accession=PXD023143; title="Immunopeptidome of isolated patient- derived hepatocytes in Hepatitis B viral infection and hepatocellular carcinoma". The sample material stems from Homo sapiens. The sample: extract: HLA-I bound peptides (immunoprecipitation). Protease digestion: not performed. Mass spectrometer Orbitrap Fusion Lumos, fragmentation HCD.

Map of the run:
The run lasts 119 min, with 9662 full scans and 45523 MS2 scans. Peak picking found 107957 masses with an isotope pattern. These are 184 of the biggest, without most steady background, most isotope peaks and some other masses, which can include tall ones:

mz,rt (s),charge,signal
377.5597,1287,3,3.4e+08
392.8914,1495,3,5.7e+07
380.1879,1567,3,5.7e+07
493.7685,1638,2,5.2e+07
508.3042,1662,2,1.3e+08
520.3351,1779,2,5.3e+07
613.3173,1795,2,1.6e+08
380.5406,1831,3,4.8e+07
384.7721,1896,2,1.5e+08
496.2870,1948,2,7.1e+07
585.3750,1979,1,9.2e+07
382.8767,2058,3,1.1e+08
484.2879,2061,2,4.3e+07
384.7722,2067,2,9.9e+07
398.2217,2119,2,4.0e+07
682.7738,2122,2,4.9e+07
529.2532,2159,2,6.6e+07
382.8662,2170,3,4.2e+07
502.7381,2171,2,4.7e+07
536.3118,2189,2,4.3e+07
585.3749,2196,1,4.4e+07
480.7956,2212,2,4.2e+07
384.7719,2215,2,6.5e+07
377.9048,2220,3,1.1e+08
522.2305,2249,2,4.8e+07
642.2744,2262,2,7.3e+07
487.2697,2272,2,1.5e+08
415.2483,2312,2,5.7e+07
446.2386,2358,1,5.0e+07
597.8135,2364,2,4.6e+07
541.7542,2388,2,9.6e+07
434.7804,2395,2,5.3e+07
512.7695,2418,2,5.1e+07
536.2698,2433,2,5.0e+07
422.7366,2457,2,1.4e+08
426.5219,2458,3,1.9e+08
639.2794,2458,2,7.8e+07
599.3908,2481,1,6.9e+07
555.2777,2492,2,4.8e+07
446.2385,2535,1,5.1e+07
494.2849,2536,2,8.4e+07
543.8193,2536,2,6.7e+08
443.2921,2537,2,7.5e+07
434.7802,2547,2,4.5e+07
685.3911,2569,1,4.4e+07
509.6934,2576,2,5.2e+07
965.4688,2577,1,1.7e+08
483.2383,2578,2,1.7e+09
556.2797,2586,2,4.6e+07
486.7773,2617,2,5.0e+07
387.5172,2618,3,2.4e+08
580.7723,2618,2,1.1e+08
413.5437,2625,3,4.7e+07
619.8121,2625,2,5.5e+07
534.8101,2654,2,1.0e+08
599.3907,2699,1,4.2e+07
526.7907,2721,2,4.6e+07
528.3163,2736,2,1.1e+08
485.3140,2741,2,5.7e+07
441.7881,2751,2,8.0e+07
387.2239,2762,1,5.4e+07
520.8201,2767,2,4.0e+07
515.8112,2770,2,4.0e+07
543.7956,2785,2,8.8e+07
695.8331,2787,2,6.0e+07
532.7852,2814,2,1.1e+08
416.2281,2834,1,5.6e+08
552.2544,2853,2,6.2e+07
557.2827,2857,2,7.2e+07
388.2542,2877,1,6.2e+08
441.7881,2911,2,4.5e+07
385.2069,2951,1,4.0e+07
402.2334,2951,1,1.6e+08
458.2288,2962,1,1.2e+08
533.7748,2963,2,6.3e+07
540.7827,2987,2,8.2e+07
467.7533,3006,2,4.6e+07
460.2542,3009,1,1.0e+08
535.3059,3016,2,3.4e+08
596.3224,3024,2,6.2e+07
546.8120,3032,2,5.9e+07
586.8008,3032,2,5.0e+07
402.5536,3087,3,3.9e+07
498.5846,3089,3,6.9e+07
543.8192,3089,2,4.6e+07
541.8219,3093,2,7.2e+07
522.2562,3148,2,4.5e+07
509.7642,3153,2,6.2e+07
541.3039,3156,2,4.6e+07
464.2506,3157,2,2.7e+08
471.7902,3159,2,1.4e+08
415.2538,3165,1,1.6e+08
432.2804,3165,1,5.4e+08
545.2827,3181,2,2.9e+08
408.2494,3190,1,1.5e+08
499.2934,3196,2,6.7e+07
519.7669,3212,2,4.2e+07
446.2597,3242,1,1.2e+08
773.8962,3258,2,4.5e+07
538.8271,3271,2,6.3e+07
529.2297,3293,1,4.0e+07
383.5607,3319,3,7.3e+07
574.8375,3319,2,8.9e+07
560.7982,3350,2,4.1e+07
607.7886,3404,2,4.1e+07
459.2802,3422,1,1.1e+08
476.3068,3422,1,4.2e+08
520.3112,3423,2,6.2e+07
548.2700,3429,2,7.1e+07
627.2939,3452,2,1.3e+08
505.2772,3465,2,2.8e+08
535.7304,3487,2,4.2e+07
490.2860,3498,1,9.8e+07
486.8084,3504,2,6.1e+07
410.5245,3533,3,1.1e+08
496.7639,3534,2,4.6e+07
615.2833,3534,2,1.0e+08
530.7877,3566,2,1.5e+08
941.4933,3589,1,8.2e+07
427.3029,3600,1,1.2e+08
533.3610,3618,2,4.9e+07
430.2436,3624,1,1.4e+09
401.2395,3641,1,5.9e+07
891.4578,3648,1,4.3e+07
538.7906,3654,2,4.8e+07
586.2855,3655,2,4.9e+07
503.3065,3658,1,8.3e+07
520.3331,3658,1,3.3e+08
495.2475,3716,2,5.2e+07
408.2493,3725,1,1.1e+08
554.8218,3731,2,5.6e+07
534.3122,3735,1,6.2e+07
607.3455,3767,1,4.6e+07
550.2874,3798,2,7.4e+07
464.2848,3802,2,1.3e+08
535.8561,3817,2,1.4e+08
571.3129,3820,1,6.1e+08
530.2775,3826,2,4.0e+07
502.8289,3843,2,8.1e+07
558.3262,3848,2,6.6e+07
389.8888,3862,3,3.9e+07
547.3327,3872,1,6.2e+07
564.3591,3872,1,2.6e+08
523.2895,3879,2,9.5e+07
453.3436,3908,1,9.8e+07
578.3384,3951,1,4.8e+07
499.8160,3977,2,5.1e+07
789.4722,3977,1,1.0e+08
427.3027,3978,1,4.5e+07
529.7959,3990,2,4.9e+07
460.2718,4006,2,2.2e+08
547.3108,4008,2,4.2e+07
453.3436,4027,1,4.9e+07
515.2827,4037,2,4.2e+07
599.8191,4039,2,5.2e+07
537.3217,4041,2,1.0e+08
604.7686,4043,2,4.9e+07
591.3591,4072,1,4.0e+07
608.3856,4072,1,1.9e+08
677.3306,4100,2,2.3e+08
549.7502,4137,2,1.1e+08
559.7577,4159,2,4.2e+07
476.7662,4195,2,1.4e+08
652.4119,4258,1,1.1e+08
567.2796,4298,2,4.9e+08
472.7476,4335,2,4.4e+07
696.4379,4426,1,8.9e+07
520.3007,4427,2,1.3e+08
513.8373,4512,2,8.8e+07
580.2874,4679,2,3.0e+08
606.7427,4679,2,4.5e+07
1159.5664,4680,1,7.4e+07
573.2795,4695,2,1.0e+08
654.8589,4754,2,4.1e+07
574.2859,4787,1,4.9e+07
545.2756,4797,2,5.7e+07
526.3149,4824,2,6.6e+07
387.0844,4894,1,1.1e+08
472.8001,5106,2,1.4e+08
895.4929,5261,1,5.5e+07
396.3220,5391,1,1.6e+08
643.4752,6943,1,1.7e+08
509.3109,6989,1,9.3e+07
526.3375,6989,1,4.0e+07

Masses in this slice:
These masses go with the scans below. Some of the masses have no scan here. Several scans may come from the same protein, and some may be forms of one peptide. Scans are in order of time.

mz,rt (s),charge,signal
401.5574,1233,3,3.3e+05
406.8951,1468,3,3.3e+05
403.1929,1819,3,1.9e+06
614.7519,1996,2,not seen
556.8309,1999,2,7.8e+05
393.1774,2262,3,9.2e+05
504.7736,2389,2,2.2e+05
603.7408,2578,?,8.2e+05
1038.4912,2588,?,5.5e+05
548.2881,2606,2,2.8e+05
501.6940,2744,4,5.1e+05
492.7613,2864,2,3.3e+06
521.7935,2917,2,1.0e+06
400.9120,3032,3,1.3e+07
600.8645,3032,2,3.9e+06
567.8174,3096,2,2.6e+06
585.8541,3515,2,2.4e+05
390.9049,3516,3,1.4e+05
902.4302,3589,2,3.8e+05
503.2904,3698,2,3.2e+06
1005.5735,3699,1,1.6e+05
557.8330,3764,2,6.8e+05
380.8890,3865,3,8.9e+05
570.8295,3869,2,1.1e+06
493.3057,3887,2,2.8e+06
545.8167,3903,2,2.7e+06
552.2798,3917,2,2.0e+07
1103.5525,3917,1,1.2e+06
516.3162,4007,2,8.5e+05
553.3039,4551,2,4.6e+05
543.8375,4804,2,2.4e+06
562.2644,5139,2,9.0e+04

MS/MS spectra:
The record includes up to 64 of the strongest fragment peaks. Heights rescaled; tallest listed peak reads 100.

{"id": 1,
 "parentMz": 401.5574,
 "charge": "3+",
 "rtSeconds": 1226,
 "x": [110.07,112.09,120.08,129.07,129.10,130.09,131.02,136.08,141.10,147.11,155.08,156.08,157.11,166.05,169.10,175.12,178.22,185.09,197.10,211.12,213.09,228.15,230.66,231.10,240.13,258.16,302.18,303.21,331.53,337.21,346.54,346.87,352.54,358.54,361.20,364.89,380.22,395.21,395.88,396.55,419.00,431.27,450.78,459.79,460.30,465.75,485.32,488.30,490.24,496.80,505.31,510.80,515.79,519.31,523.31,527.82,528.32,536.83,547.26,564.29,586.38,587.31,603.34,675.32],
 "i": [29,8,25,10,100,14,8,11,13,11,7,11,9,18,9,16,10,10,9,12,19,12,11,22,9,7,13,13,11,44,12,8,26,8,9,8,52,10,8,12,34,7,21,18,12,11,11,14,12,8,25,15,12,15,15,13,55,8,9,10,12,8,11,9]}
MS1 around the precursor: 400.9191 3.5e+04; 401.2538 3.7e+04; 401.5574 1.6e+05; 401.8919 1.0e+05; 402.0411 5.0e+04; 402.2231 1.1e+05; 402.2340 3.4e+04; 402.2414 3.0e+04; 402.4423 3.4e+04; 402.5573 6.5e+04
Fragment annotation:
| m/z | ion |
|---|---|
| 166.05 | y1 |
| 587.31 | y4 |
| 228.15 | b2 |
| 488.30 | b4 |
| 450.78 | b7^2+ |
| 519.31 | b8^2+ |
| 395.21 | y3-CH4SO |
| 523.31 | y4-CH4SO |
| 211.12 | b2-NH3 |
| 510.80 | b8-NH3^2+ |
| 380.22 | parent-CH4SO^3+ |
| 395.88 | parent-NH3^3+ |
| 110.07 | imm H |
| 112.09 | imm R-NH3 |
| 120.08 | imm F |
First choice: ARLFQKRHM(+15.99) (confidence 0.99)
Likely interfering peptide: GRFEGQVRQK, charge 3, m/z 402.22; its peaks: y1 147.11, b3 361.20, y3 431.27, b4 490.24, b5 547.26, b6 675.32

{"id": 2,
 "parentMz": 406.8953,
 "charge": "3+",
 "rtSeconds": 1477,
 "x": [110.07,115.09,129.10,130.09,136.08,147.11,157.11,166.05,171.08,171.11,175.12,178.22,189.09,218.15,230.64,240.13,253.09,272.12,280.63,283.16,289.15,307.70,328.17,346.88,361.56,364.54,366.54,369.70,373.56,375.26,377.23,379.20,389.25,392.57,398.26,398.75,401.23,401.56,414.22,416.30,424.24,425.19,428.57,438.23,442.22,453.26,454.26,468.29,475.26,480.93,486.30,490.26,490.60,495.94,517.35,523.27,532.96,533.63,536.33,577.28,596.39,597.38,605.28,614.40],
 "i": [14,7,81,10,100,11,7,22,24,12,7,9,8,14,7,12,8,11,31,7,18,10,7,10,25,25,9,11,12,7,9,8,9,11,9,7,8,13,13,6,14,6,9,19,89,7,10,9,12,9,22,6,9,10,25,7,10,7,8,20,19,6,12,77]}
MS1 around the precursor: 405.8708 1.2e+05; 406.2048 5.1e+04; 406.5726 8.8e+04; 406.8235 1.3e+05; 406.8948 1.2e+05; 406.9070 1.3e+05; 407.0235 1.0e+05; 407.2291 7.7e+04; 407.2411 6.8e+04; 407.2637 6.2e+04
Fragment annotation:
| m/z | ion |
|---|---|
| 147.11 | y1 |
| 416.30 | y3 |
| 517.35 | y4 |
| 614.40 | y5 |
| 307.70 | y5^2+ |
| 328.17 | b3 |
| 442.22 | b4 |
| 605.28 | b5 |
| 129.10 | y1-H2O |
| 130.09 | y1-NH3 |
| 596.39 | y5-H2O |
| 425.19 | b4-NH3 |
| 414.22 | a4 |
| 577.28 | a5 |
| 468.29 | int PTIR |
| 475.26 | int YPTI |
| 136.08 | imm Y |
First choice: GRNNYPTIRK (confidence 0.99)

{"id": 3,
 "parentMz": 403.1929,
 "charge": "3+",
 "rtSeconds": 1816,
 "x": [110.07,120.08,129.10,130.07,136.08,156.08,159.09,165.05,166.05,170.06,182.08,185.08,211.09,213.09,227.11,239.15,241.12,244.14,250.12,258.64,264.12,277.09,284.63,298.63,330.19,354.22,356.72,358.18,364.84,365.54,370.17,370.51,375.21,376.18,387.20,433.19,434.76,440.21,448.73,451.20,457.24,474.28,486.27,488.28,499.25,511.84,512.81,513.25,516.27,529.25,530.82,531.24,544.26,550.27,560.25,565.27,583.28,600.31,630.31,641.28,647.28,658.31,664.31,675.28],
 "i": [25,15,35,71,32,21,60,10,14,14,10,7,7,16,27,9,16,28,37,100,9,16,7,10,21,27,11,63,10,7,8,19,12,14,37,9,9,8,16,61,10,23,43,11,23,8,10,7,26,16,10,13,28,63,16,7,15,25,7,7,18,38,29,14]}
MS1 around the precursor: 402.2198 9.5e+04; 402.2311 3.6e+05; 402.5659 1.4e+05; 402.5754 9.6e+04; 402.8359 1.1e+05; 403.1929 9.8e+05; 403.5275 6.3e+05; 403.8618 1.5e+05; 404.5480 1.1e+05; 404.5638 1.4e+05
Fragment annotation:
| m/z | ion |
|---|---|
| 166.05 | y1 |
| 451.20 | y3 |
| 550.27 | y4 |
| 664.31 | y5 |
| 244.14 | b2 |
| 358.18 | b3 |
| 544.26 | b4 |
| 658.31 | b5 |
| 457.24 | b7^2+ |
| 277.09 | y2-H2O |
| 387.20 | y3-CH4SO |
| 433.19 | y3-H2O |
| 486.27 | y4-CH4SO |
| 600.31 | y5-CH4SO |
| 647.28 | y5-NH3 |
| 227.11 | b2-NH3 |
| 264.12 | b4-NH3^2+ |
| 641.28 | b5-NH3 |
| 448.73 | b7-NH3^2+ |
| 513.25 | b8-NH3^2+ |
| 330.19 | a3 |
| 516.27 | a4 |
| 630.31 | a5 |
| 159.09 | imm W |
First choice: SRNWNVREM(+15.99) (confidence 0.99)

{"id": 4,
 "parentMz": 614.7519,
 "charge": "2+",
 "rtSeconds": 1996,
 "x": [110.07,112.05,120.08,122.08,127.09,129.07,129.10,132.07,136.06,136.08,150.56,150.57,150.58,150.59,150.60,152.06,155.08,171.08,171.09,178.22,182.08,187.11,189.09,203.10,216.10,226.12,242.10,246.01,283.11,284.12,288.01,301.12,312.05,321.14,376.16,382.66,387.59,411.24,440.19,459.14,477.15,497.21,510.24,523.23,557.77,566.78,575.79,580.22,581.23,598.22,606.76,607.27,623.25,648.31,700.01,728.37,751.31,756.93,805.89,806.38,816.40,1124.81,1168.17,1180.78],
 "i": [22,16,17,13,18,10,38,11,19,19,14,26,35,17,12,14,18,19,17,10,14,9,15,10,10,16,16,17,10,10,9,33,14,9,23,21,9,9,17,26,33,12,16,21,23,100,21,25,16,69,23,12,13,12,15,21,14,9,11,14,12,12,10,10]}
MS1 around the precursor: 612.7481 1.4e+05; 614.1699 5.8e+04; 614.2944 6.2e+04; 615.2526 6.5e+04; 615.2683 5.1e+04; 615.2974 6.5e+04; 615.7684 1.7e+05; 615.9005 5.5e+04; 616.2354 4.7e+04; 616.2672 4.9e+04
Fragment annotation: nothing assigned
First choice: unknown

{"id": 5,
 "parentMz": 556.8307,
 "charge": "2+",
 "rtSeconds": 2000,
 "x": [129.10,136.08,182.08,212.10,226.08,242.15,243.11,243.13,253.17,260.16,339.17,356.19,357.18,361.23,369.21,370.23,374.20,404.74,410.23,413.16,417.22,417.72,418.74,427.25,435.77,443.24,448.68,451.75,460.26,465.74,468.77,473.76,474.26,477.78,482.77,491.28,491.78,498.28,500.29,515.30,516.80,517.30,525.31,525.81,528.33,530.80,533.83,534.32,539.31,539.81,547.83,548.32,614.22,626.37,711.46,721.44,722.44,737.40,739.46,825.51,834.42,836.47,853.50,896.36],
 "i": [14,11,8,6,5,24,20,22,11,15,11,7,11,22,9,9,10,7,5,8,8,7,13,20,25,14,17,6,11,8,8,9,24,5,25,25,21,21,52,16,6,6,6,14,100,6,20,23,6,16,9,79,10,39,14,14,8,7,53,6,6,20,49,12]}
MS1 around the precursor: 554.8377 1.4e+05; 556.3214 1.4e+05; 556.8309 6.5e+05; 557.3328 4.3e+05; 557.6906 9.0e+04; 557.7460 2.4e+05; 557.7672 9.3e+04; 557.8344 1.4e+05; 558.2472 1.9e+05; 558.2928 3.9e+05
Fragment annotation:
| m/z | ion |
|---|---|
| 260.16 | y2 |
| 374.20 | y3 |
| 500.29 | y8^2+ |
| 498.28 | b4 |
| 626.37 | b5 |
| 739.46 | b6 |
| 370.23 | b6^2+ |
| 853.50 | b7 |
| 427.25 | b7^2+ |
| 491.28 | b8^2+ |
| 242.15 | y2-H2O |
| 243.13 | y2-NH3 |
| 356.19 | y3-H2O |
| 357.18 | y3-NH3 |
| 491.78 | y8-NH3^2+ |
| 253.17 | b2-NH3 |
| 721.44 | b6-H2O |
| 722.44 | b6-NH3 |
| 361.23 | b6-H2O^2+ |
| 836.47 | b7-NH3 |
| 418.74 | b7-NH3^2+ |
| 482.77 | b8-NH3^2+ |
| 711.46 | a6 |
| 825.51 | a7 |
| 547.83 | parent-H2O^2+ |
| 548.32 | parent-NH3^2+ |
| 243.11 | int NQ |
First choice: LRNNKLNQL (confidence 0.99)

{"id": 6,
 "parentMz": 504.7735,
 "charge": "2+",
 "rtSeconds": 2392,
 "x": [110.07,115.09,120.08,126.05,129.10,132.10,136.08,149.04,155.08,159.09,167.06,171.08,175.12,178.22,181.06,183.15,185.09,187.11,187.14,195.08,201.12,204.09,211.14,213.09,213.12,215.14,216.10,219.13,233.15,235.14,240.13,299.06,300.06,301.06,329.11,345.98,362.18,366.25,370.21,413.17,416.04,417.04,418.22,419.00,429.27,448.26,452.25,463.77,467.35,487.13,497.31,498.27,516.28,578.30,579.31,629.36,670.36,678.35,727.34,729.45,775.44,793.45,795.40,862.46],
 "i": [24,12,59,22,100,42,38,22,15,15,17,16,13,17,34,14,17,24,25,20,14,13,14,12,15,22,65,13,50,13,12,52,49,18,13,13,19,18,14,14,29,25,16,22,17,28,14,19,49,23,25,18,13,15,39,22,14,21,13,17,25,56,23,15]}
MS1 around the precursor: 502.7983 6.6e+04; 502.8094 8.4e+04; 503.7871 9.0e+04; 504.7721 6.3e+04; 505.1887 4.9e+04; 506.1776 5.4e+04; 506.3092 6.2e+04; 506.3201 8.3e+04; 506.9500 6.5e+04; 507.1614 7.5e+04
Fragment annotation:
| m/z | ion |
|---|---|
| 132.10 | y1 |
| 233.15 | y2 |
| 793.45 | y7 |
| 216.10 | b2 |
| 516.28 | b5 |
| 629.36 | b6 |
| 215.14 | y2-H2O |
| 362.18 | y3-H2O |
| 429.27 | y4-CH4SO |
| 729.45 | y7-CH4SO |
| 775.44 | y7-H2O |
| 452.25 | y8-H2O^2+ |
| 498.27 | b5-H2O |
First choice: SQTKAIM(+15.99)TL (confidence 0.99)

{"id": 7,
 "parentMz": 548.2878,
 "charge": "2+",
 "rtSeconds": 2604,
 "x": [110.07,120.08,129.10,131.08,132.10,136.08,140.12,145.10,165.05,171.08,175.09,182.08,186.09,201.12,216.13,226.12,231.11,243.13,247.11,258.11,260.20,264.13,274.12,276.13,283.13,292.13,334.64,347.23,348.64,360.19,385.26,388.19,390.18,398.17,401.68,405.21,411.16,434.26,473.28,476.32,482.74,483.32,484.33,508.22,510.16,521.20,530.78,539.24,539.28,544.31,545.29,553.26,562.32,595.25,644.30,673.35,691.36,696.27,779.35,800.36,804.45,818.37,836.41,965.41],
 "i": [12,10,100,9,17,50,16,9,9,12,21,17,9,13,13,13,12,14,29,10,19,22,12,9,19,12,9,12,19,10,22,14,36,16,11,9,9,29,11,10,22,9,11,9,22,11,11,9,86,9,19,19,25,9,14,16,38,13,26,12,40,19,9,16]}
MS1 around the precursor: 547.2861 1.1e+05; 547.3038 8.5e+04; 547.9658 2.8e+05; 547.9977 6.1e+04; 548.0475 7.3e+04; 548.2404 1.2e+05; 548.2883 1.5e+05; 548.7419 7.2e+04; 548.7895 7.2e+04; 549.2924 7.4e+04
Fragment annotation:
| m/z | ion |
|---|---|
| 132.10 | y1 |
| 260.20 | y2 |
| 347.23 | y3 |
| 434.26 | y4 |
| 562.32 | y5 |
| 691.36 | y6 |
| 804.45 | y7 |
| 292.13 | b2 |
| 405.21 | b3 |
| 482.74 | b8^2+ |
| 544.31 | y5-H2O |
| 545.29 | y5-NH3 |
| 673.35 | y6-H2O |
| 274.12 | b2-H2O |
| 388.19 | b3-NH3 |
| 644.30 | b5-H2O |
| 818.37 | b7-H2O |
| 264.13 | a2 |
| 539.28 | parent-H2O^2+ |
| 216.13 | int SK |
| 243.13 | int LE |
| 258.11 | int EQ |
| 136.08 | imm Y |
First choice: QYLEQSSKL (confidence 0.99)

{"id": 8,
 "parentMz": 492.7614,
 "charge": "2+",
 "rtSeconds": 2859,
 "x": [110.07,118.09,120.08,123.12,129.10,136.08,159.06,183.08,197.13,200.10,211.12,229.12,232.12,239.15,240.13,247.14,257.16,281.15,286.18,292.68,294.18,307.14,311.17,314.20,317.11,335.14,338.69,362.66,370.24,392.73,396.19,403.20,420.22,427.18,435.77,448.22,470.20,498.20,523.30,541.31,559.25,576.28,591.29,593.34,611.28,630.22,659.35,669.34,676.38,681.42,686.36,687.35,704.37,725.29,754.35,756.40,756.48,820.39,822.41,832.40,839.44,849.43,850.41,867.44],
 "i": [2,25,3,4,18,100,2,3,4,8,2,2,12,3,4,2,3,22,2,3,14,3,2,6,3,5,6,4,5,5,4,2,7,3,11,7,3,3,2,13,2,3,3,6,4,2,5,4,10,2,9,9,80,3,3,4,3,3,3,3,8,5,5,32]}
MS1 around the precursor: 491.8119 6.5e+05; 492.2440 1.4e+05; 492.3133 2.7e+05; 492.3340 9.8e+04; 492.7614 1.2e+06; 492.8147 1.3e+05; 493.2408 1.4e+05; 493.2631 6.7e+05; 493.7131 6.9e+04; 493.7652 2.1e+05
Fragment annotation:
| m/z | ion |
|---|---|
| 118.09 | y1 |
| 281.15 | y2 |
| 257.16 | b2 |
| 370.24 | b3 |
| 541.31 | b6 |
| 704.37 | b7 |
| 867.44 | b8 |
| 239.15 | b2-H2O |
| 240.13 | b2-NH3 |
| 523.30 | b6-H2O |
| 686.36 | b7-H2O |
| 687.35 | b7-NH3 |
| 849.43 | b8-H2O |
| 850.41 | b8-NH3 |
| 676.38 | a7 |
| 839.44 | a8 |
| 335.14 | int GGGY |
| 136.08 | imm Y |
First choice: KQLGGGYYV (confidence 0.99)

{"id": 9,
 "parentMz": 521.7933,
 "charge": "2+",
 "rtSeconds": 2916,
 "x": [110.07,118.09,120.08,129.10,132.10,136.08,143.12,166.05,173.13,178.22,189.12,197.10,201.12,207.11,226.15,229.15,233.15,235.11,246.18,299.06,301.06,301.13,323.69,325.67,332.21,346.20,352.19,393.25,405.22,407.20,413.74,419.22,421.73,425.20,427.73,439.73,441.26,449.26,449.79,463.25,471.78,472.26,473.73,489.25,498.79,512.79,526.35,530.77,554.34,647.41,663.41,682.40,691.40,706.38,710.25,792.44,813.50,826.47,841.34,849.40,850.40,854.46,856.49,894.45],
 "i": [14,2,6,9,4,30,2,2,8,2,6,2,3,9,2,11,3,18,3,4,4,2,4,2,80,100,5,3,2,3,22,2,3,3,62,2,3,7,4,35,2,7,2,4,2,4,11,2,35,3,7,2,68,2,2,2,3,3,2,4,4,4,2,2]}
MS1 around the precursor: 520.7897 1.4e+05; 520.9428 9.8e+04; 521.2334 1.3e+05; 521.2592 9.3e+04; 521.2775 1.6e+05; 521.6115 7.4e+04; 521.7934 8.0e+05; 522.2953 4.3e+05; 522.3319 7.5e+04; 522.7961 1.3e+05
Fragment annotation:
| m/z | ion |
|---|---|
| 118.09 | y1 |
| 189.12 | y2 |
| 352.19 | y3 |
| 489.25 | y4 |
| 441.26 | b4 |
| 554.34 | b5 |
| 691.40 | b6 |
| 346.20 | b6^2+ |
| 854.46 | b7 |
| 427.73 | b7^2+ |
| 463.25 | b8^2+ |
| 197.10 | b2-NH3 |
| 419.22 | b7-NH3^2+ |
| 526.35 | a5 |
| 663.41 | a6 |
| 826.47 | a7 |
| 512.79 | parent-H2O^2+ |
| 207.11 | int YA-CO |
| 235.11 | int YA |
| 301.13 | int HY |
| 110.07 | imm H |
| 136.08 | imm Y |
First choice: GRLNLHYAV (confidence 0.98)

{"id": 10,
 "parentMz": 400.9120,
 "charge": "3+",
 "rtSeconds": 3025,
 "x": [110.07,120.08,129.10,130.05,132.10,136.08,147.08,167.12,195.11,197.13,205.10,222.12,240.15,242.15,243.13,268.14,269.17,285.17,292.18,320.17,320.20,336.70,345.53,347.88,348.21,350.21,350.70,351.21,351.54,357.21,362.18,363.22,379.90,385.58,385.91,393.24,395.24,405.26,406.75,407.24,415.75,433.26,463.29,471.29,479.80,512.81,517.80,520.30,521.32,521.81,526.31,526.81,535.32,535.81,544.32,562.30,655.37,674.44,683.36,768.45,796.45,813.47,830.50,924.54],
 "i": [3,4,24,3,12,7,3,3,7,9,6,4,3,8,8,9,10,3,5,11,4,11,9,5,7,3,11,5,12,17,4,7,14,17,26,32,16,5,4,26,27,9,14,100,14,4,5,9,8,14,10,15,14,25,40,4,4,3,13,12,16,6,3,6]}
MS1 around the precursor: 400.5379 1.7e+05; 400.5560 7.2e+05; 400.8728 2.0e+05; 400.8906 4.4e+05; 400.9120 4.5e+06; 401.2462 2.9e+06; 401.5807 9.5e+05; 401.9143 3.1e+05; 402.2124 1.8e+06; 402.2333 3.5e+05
Fragment annotation:
| m/z | ion |
|---|---|
| 132.10 | y1 |
| 268.14 | b2 |
| 269.17 | b4^2+ |
| 350.70 | b5^2+ |
| 813.47 | b6 |
| 407.24 | b6^2+ |
| 471.29 | b7^2+ |
| 535.32 | b8^2+ |
| 242.15 | y2-H2O |
| 243.13 | y2-NH3 |
| 363.22 | b3-H2O |
| 520.30 | b4-NH3 |
| 683.36 | b5-NH3 |
| 796.45 | b6-NH3 |
| 924.54 | b7-NH3 |
| 526.31 | b8-H2O^2+ |
| 526.81 | b8-NH3^2+ |
| 240.15 | a2 |
| 395.24 | parent-NH3^3+ |
| 433.26 | int LRY |
| 136.08 | imm Y |
First choice: (-17.03)-QRLRYIKQL (confidence 0.99)

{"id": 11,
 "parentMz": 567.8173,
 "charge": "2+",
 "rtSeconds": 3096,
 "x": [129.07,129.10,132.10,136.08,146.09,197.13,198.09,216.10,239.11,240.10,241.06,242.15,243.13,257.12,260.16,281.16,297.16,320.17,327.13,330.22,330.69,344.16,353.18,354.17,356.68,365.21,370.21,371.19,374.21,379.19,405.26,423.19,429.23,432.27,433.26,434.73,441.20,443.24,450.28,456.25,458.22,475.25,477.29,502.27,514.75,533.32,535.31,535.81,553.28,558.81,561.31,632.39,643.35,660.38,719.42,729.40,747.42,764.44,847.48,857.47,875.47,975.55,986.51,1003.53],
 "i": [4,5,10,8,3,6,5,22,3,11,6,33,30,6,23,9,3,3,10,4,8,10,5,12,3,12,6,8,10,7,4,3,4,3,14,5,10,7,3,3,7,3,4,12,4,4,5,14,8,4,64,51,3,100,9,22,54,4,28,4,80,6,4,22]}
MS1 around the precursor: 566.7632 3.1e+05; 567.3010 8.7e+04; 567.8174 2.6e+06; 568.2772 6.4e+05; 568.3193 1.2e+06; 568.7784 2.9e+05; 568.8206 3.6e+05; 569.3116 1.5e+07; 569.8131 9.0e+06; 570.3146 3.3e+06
Fragment annotation:
| m/z | ion |
|---|---|
| 132.10 | y1 |
| 260.16 | y2 |
| 475.25 | y4 |
| 320.17 | b2 |
| 433.26 | b3 |
| 561.31 | b4 |
| 281.16 | b4^2+ |
| 660.38 | b5 |
| 330.69 | b5^2+ |
| 747.42 | b6 |
| 374.21 | b6^2+ |
| 875.47 | b7 |
| 1003.53 | b8 |
| 502.27 | b8^2+ |
| 242.15 | y2-H2O |
| 243.13 | y2-NH3 |
| 370.21 | y3-H2O |
| 371.19 | y3-NH3 |
| 458.22 | y4-NH3 |
| 643.35 | b5-NH3 |
| 729.40 | b6-H2O |
| 365.21 | b6-H2O^2+ |
| 857.47 | b7-H2O |
| 429.23 | b7-H2O^2+ |
| 986.51 | b8-NH3 |
| 405.26 | a3 |
| 533.32 | a4 |
| 632.39 | a5 |
| 719.42 | a6 |
| 847.48 | a7 |
| 558.81 | parent-H2O^2+ |
| 198.09 | int SQ-H2O |
| 216.10 | int SQ |
| 257.12 | int QQ |
| 344.16 | int SQQ |
| 136.08 | imm Y |
First choice: RYLQVSQQL (confidence 0.99)

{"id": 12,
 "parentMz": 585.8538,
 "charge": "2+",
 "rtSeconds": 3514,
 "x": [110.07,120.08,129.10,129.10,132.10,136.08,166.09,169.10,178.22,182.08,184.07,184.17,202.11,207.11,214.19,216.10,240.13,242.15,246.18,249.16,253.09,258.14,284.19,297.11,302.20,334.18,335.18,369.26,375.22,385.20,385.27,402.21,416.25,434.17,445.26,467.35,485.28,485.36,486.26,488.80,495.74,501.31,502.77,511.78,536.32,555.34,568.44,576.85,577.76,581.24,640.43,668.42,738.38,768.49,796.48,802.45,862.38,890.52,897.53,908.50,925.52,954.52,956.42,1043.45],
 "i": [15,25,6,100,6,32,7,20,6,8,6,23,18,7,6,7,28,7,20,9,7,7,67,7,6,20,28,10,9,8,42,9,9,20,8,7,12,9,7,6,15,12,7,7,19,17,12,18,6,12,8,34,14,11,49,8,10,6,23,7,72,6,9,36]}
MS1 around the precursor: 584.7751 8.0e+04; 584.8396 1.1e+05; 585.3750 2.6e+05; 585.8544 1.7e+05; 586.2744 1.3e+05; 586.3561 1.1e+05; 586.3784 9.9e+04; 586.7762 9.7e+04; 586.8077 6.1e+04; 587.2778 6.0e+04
Fragment annotation:
| m/z | ion |
|---|---|
| 246.18 | y2 |
| 375.22 | y3 |
| 802.45 | y6 |
| 369.26 | b3 |
| 555.34 | b4 |
| 668.42 | b5 |
| 796.48 | b6 |
| 925.52 | b7 |
| 486.26 | y4-NH3 |
| 908.50 | b7-NH3 |
| 640.43 | a5 |
| 768.49 | a6 |
| 897.53 | a7 |
| 576.85 | parent-H2O^2+ |
First choice: RIVWLQEKV (confidence 0.99)
Likely interfering peptide: KSDLFFHDY, charge 2, m/z 586.28; its peaks: y1 182.08, y2 297.11, y3 434.17, y4 581.24, b6 738.38, y7 956.42, y8 1043.45

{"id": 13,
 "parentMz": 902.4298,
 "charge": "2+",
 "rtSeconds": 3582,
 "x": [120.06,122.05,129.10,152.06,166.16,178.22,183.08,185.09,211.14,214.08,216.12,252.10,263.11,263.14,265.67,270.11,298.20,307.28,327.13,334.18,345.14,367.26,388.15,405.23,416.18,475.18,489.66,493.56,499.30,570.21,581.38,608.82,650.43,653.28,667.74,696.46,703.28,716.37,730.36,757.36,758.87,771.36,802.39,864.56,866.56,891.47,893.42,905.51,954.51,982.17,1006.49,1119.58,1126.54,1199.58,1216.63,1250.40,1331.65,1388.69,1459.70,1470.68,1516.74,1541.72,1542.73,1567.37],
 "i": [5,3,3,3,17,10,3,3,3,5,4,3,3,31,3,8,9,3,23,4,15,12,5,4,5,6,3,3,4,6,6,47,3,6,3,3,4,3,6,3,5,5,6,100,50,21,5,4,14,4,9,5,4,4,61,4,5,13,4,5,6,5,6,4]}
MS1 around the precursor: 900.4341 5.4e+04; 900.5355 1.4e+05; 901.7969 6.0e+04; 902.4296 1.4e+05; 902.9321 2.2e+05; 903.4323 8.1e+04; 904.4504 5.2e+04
Fragment annotation: nothing assigned
First choice: unknown

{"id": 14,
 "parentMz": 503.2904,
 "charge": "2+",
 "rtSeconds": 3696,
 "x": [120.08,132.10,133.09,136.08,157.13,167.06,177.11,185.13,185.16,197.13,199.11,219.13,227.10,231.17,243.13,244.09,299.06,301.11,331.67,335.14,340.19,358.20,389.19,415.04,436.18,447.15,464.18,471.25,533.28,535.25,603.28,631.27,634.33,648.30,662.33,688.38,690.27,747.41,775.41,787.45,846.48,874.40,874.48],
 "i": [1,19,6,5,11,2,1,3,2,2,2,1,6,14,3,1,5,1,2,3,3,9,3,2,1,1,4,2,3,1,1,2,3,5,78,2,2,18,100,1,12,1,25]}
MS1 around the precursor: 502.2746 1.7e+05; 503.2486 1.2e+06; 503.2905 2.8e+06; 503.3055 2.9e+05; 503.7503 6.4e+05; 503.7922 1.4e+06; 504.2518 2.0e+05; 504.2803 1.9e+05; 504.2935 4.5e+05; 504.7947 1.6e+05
Fragment annotation:
| m/z | ion |
|---|---|
| 132.10 | y1 |
| 231.17 | y2 |
| 533.28 | b5 |
| 662.33 | b6 |
| 331.67 | b6^2+ |
| 775.41 | b7 |
| 874.48 | b8 |
| 634.33 | a6 |
| 747.41 | a7 |
| 846.48 | a8 |
| 243.13 | int EI |
| 244.09 | int GGE |
| 136.08 | imm Y |
First choice: RVYGGEIVL (confidence 0.99)

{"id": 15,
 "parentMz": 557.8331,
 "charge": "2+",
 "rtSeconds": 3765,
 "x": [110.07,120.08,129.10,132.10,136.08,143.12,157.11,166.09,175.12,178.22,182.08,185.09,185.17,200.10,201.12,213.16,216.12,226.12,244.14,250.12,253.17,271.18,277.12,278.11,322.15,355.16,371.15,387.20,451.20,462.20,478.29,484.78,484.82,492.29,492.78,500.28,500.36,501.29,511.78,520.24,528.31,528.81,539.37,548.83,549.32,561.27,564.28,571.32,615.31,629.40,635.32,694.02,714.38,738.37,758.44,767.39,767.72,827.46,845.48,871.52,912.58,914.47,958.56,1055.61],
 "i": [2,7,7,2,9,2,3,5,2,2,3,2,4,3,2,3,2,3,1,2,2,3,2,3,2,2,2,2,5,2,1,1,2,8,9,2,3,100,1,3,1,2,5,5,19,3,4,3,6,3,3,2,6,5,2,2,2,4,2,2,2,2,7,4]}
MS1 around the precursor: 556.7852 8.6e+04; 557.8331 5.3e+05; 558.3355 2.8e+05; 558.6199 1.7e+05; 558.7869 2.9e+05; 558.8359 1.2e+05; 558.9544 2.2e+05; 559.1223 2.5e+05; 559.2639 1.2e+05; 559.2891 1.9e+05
Fragment annotation:
| m/z | ion |
|---|---|
| 132.10 | y1 |
| 500.36 | y4 |
| 629.40 | y5 |
| 758.44 | y6 |
| 871.52 | y7 |
| 958.56 | y8 |
| 244.14 | b2 |
| 615.31 | b5 |
| 714.38 | b6 |
| 827.46 | b7 |
| 492.29 | b8^2+ |
| 271.18 | y2-NH3 |
| 548.83 | parent-H2O^2+ |
| 549.32 | parent-NH3^2+ |
First choice: RSIEEVLRI (confidence 0.99)

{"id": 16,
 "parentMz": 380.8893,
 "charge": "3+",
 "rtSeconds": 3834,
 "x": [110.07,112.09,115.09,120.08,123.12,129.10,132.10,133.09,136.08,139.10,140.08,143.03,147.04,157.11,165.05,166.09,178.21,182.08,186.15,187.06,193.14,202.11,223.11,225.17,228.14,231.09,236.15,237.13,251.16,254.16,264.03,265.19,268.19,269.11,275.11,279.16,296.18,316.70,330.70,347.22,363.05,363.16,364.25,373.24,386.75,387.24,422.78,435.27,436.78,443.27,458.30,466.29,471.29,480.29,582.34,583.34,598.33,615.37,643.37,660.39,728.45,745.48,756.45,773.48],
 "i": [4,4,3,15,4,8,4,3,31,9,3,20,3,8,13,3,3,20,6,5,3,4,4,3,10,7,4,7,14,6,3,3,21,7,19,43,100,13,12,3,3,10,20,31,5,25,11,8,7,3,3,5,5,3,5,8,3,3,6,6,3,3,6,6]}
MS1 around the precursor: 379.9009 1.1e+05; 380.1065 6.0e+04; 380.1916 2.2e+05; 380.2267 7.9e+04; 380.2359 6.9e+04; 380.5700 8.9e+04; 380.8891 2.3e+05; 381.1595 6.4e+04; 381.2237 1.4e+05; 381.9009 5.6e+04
Fragment annotation:
| m/z | ion |
|---|---|
| 182.08 | y1 |
| 269.11 | y2 |
| 157.11 | b2^2+ |
| 660.39 | b5 |
| 330.70 | b5^2+ |
| 773.48 | b6 |
| 387.24 | b6^2+ |
| 436.78 | b7^2+ |
| 480.29 | b8^2+ |
| 296.18 | b2-NH3 |
| 643.37 | b5-NH3 |
| 756.45 | b6-NH3 |
| 471.29 | b8-H2O^2+ |
| 745.48 | a6 |
| 112.09 | imm R-NH3 |
| 120.08 | imm F |
| 136.08 | imm Y |
First choice: RRLSFLVSY (confidence 0.99)

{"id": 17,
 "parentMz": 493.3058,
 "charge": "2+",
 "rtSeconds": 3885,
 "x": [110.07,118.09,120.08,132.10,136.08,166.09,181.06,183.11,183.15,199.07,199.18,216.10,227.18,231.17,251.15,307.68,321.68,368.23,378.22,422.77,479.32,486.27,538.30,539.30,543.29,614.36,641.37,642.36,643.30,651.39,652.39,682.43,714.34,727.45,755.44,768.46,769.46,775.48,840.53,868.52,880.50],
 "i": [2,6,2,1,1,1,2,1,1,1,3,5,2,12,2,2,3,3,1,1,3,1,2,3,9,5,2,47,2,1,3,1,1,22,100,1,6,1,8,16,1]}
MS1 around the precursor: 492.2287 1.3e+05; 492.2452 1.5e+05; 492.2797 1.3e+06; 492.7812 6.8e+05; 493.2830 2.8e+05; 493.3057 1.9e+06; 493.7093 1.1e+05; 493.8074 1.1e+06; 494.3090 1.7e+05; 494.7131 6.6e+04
Fragment annotation:
| m/z | ion |
|---|---|
| 118.09 | y1 |
| 231.17 | y2 |
| 486.27 | b4 |
| 543.29 | b5 |
| 642.36 | b6 |
| 321.68 | b6^2+ |
| 755.44 | b7 |
| 378.22 | b7^2+ |
| 868.52 | b8 |
| 614.36 | a6 |
| 727.45 | a7 |
| 840.53 | a8 |
| 199.18 | int LI-CO |
| 227.18 | int LI |
First choice: RTVEGVLIV (confidence 0.99)

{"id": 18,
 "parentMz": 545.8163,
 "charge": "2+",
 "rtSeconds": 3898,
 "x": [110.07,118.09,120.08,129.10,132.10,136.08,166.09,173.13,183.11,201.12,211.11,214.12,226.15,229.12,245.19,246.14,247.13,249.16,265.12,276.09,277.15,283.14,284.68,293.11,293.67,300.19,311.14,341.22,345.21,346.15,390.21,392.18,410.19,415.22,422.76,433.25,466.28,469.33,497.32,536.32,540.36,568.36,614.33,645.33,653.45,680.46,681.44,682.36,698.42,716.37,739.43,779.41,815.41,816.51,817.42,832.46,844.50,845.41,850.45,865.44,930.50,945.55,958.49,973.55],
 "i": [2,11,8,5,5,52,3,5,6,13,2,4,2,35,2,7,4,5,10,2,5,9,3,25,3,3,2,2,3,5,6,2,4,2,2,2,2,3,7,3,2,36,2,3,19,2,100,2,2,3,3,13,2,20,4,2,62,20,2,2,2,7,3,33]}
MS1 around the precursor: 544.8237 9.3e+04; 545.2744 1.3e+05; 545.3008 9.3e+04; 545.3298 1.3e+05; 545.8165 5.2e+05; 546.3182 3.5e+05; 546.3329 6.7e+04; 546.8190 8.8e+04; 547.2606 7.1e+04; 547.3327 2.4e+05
Fragment annotation:
| m/z | ion |
|---|---|
| 118.09 | y1 |
| 247.13 | y2 |
| 410.19 | y3 |
| 497.32 | b4 |
| 568.36 | b5 |
| 284.68 | b5^2+ |
| 681.44 | b6 |
| 341.22 | b6^2+ |
| 844.50 | b7 |
| 422.76 | b7^2+ |
| 973.55 | b8 |
| 229.12 | y2-H2O |
| 392.18 | y3-H2O |
| 469.33 | a4 |
| 540.36 | a5 |
| 653.45 | a6 |
| 816.51 | a7 |
| 945.55 | a8 |
| 249.16 | int IY-CO |
| 265.12 | int YE-CO |
| 277.15 | int IY |
| 293.11 | int YE |
| 136.08 | imm Y |
First choice: LRINAIYEV (confidence 0.50) / RQLVAIYEV (confidence 0.40)
The evidence is split between these peptides.

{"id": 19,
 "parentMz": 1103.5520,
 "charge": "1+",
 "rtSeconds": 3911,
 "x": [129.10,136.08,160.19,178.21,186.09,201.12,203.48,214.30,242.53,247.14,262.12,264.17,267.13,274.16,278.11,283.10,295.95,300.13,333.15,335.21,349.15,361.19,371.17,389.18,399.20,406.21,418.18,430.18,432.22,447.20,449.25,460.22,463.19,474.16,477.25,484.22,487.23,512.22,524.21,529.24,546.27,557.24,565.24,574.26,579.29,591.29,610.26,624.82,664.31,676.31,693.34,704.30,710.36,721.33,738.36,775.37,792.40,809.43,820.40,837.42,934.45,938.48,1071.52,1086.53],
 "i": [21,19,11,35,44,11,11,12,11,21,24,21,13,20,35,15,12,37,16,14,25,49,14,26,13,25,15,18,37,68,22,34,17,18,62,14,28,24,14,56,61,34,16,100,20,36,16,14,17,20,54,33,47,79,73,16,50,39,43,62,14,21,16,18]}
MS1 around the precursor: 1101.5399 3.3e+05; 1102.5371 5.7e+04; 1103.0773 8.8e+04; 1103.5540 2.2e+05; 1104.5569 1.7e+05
Fragment annotation:
| m/z | ion |
|---|---|
| 267.13 | y2 |
| 406.21 | b3 |
| 477.25 | b4 |
| 591.29 | b5 |
| 738.36 | b6 |
| 837.42 | b7 |
| 938.48 | b8 |
| 460.22 | b4-NH3 |
| 574.26 | b5-NH3 |
| 721.33 | b6-NH3 |
| 820.40 | b7-NH3 |
| 264.17 | a2 |
| 449.25 | a4 |
| 710.36 | a6 |
| 809.43 | a7 |
| 1086.53 | parent-NH3 |
| 300.13 | int NAN |
| 333.15 | int ANF |
| 349.15 | int YNA |
| 361.19 | int NFV |
| 432.22 | int ANFV |
| 447.20 | int NANF |
| 463.19 | int YNAN |
| 136.08 | imm Y |
First choice: KYNANFVTF (confidence 0.99)

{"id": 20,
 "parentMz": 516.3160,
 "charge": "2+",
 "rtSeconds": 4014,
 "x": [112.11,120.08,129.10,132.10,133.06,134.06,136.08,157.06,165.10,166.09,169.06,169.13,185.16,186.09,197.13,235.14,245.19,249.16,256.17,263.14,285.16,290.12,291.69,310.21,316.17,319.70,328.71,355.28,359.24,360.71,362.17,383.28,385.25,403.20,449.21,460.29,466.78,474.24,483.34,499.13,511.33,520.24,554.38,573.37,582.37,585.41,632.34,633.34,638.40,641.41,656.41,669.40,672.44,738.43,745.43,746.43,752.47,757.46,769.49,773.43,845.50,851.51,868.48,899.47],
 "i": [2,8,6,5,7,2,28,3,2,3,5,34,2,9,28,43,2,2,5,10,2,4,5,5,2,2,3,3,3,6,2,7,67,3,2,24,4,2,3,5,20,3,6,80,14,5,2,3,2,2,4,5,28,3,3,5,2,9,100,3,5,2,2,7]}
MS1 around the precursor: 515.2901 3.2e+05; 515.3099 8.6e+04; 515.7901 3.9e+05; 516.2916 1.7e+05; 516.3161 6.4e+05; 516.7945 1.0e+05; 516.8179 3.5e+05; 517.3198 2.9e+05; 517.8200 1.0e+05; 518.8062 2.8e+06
Fragment annotation:
| m/z | ion |
|---|---|
| 132.10 | y1 |
| 359.24 | y3 |
| 460.29 | y4 |
| 573.37 | y5 |
| 672.44 | y6 |
| 769.49 | y7 |
| 385.25 | y7^2+ |
| 466.78 | y8^2+ |
| 263.14 | b2 |
| 752.47 | y7-NH3 |
| 235.14 | a2 |
| 169.13 | int PV-CO |
| 197.13 | int PV |
| 310.21 | int PVI |
| 638.40 | int PVITAR |
| 136.08 | imm Y |
First choice: VYPVITARL (confidence 0.99)

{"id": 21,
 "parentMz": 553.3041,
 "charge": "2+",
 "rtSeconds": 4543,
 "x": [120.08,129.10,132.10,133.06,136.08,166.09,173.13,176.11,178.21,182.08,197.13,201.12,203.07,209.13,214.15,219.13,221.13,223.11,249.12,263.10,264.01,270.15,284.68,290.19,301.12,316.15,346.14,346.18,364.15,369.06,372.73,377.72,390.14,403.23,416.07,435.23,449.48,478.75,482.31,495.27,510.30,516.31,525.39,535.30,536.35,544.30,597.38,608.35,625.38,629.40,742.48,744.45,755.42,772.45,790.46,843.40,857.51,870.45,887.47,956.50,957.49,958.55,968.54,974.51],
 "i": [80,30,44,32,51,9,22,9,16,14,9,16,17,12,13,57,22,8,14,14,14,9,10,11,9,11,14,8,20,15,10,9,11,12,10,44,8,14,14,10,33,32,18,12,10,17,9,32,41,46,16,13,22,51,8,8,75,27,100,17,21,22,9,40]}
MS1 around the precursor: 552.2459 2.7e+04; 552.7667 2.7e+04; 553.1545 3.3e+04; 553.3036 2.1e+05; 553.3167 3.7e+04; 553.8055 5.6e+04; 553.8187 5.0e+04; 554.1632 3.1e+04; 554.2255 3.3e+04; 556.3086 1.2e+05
Fragment annotation:
| m/z | ion |
|---|---|
| 132.10 | y1 |
| 219.13 | y2 |
| 625.38 | b5 |
| 772.45 | b6 |
| 887.47 | b7 |
| 974.51 | b8 |
| 201.12 | y2-H2O |
| 316.15 | y3-H2O |
| 495.27 | b4-NH3 |
| 608.35 | b5-NH3 |
| 755.42 | b6-NH3 |
| 377.72 | b6-H2O^2+ |
| 870.45 | b7-NH3 |
| 435.23 | b7-H2O^2+ |
| 956.50 | b8-H2O |
| 957.49 | b8-NH3 |
| 478.75 | b8-H2O^2+ |
| 214.15 | a2 |
| 597.38 | a5 |
| 744.45 | a6 |
| 544.30 | parent-H2O^2+ |
| 203.07 | int DS |
| 263.10 | int FD |
| 120.08 | imm F |
First choice: QLRNLFDSI (confidence 0.90)

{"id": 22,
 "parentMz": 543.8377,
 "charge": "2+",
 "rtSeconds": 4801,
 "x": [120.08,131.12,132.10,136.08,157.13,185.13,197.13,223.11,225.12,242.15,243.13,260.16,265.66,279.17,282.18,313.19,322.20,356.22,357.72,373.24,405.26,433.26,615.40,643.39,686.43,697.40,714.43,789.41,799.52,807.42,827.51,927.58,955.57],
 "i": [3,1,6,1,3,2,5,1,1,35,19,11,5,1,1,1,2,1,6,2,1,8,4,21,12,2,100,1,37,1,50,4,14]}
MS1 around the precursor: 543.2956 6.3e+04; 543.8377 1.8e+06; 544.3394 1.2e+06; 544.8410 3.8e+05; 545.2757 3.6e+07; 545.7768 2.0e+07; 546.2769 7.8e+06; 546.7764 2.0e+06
Fragment annotation:
| m/z | ion |
|---|---|
| 132.10 | y1 |
| 260.16 | y2 |
| 373.24 | y3 |
| 433.26 | b3 |
| 265.66 | b4^2+ |
| 643.39 | b5 |
| 322.20 | b5^2+ |
| 714.43 | b6 |
| 357.72 | b6^2+ |
| 827.51 | b7 |
| 955.57 | b8 |
| 242.15 | y2-H2O |
| 243.13 | y2-NH3 |
| 356.22 | y3-NH3 |
| 697.40 | b6-NH3 |
| 405.26 | a3 |
| 615.40 | a5 |
| 686.43 | a6 |
| 799.52 | a7 |
| 927.58 | a8 |
| 157.13 | int LA-CO |
| 185.13 | int LA |
| 282.18 | int PLA |
| 313.19 | int AIQ |
| 136.08 | imm Y |
First choice: RLYPLAIQI (confidence 0.99)

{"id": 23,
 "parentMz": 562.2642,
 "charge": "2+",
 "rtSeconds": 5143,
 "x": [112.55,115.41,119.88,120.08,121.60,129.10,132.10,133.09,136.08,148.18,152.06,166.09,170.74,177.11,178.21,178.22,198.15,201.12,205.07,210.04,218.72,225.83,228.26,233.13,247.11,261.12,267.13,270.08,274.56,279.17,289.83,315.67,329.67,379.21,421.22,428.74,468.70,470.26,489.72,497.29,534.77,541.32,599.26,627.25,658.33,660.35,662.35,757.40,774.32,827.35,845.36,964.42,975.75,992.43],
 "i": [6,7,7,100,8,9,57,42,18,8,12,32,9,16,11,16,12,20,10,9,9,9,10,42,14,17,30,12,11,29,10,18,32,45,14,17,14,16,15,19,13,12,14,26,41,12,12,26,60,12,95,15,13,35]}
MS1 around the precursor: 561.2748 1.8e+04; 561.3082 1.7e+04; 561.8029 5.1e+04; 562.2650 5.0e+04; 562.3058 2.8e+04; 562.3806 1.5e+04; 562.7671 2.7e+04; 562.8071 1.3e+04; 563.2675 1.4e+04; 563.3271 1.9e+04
Fragment annotation:
| m/z | ion |
|---|---|
| 132.10 | y1 |
| 279.17 | y2 |
| 627.25 | b5 |
| 774.32 | b6 |
| 845.36 | b7 |
| 992.43 | b8 |
| 827.35 | b7-H2O |
| 247.11 | a2 |
| 599.26 | a5 |
| 120.08 | imm F |
| 136.08 | imm Y |
First choice: (-17.03)-QYSQHFAFI (confidence 0.98)

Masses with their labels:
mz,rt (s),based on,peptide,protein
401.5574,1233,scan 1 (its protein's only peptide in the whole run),ARLFQKRHM(+15.99),ALG8 (rests on one peptide)
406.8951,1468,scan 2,GRNNYPTIRK,VPS33A
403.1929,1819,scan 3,SRNWNVREM(+15.99),MAP3K1
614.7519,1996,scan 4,not assigned,-
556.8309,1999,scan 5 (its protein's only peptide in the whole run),LRNNKLNQL,VPS35L (rests on one peptide)
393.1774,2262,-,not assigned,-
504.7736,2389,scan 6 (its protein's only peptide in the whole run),SQTKAIM(+15.99)TL,NPL (rests on one peptide)
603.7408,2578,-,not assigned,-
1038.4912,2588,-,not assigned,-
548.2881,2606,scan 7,QYLEQSSKL,CSTF3
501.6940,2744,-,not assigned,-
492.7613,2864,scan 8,KQLGGGYYV,SAMHD1
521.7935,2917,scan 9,GRLNLHYAV,QARS1
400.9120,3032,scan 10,(-17.03)-QRLRYIKQL,SAMHD1
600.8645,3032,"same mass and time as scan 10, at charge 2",(-17.03)-QRLRYIKQL,SAMHD1
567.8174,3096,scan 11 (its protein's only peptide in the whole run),RYLQVSQQL,CD72 (rests on one peptide)
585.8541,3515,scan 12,RIVWLQEKV,THOP1
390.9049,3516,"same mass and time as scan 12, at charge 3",RIVWLQEKV,THOP1
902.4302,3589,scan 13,not assigned,-
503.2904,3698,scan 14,RVYGGEIVL,RPS6KA4
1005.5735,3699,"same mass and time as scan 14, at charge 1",RVYGGEIVL,RPS6KA4
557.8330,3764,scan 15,RSIEEVLRI,VPS33A
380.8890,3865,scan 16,RRLSFLVSY,QARS1
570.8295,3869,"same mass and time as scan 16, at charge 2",RRLSFLVSY,QARS1
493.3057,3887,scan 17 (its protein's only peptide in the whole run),RTVEGVLIV,NUDT21 (rests on one peptide)
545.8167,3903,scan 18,LRINAIYEV (uncertain),-
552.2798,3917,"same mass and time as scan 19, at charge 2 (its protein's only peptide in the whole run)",KYNANFVTF,KDM2A (rests on one peptide)
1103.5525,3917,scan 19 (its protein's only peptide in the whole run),KYNANFVTF,KDM2A (rests on one peptide)
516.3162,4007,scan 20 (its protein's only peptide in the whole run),VYPVITARL,ZNF106 (rests on one peptide)
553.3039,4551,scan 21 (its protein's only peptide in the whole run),QLRNLFDSI,CYTH4 (rests on one peptide)
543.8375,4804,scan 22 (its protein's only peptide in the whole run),RLYPLAIQI,VPS16 (rests on one peptide)
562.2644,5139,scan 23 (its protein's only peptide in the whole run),(-17.03)-QYSQHFAFI,ZZEF1 (rests on one peptide)

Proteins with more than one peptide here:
- Scans 2 and 15: 2 peptides of Vacuolar protein sorting-associated protein 33A (VPS33A, Q96AX1). These scans cover residues 459-468 and 509-517 of its 596 residues.
- Scans 8 and 10: 2 peptides of Deoxynucleoside triphosphate triphosphohydrolase SAMHD1 (SAMHD1, Q9Y3Z3). These scans cover residues 142-156 of its 626 residues.
- Scans 9 and 16: 2 peptides of Glutamine--tRNA ligase (QARS1, P47897). These scans cover residues 67-75 and 485-493 of its 775 residues.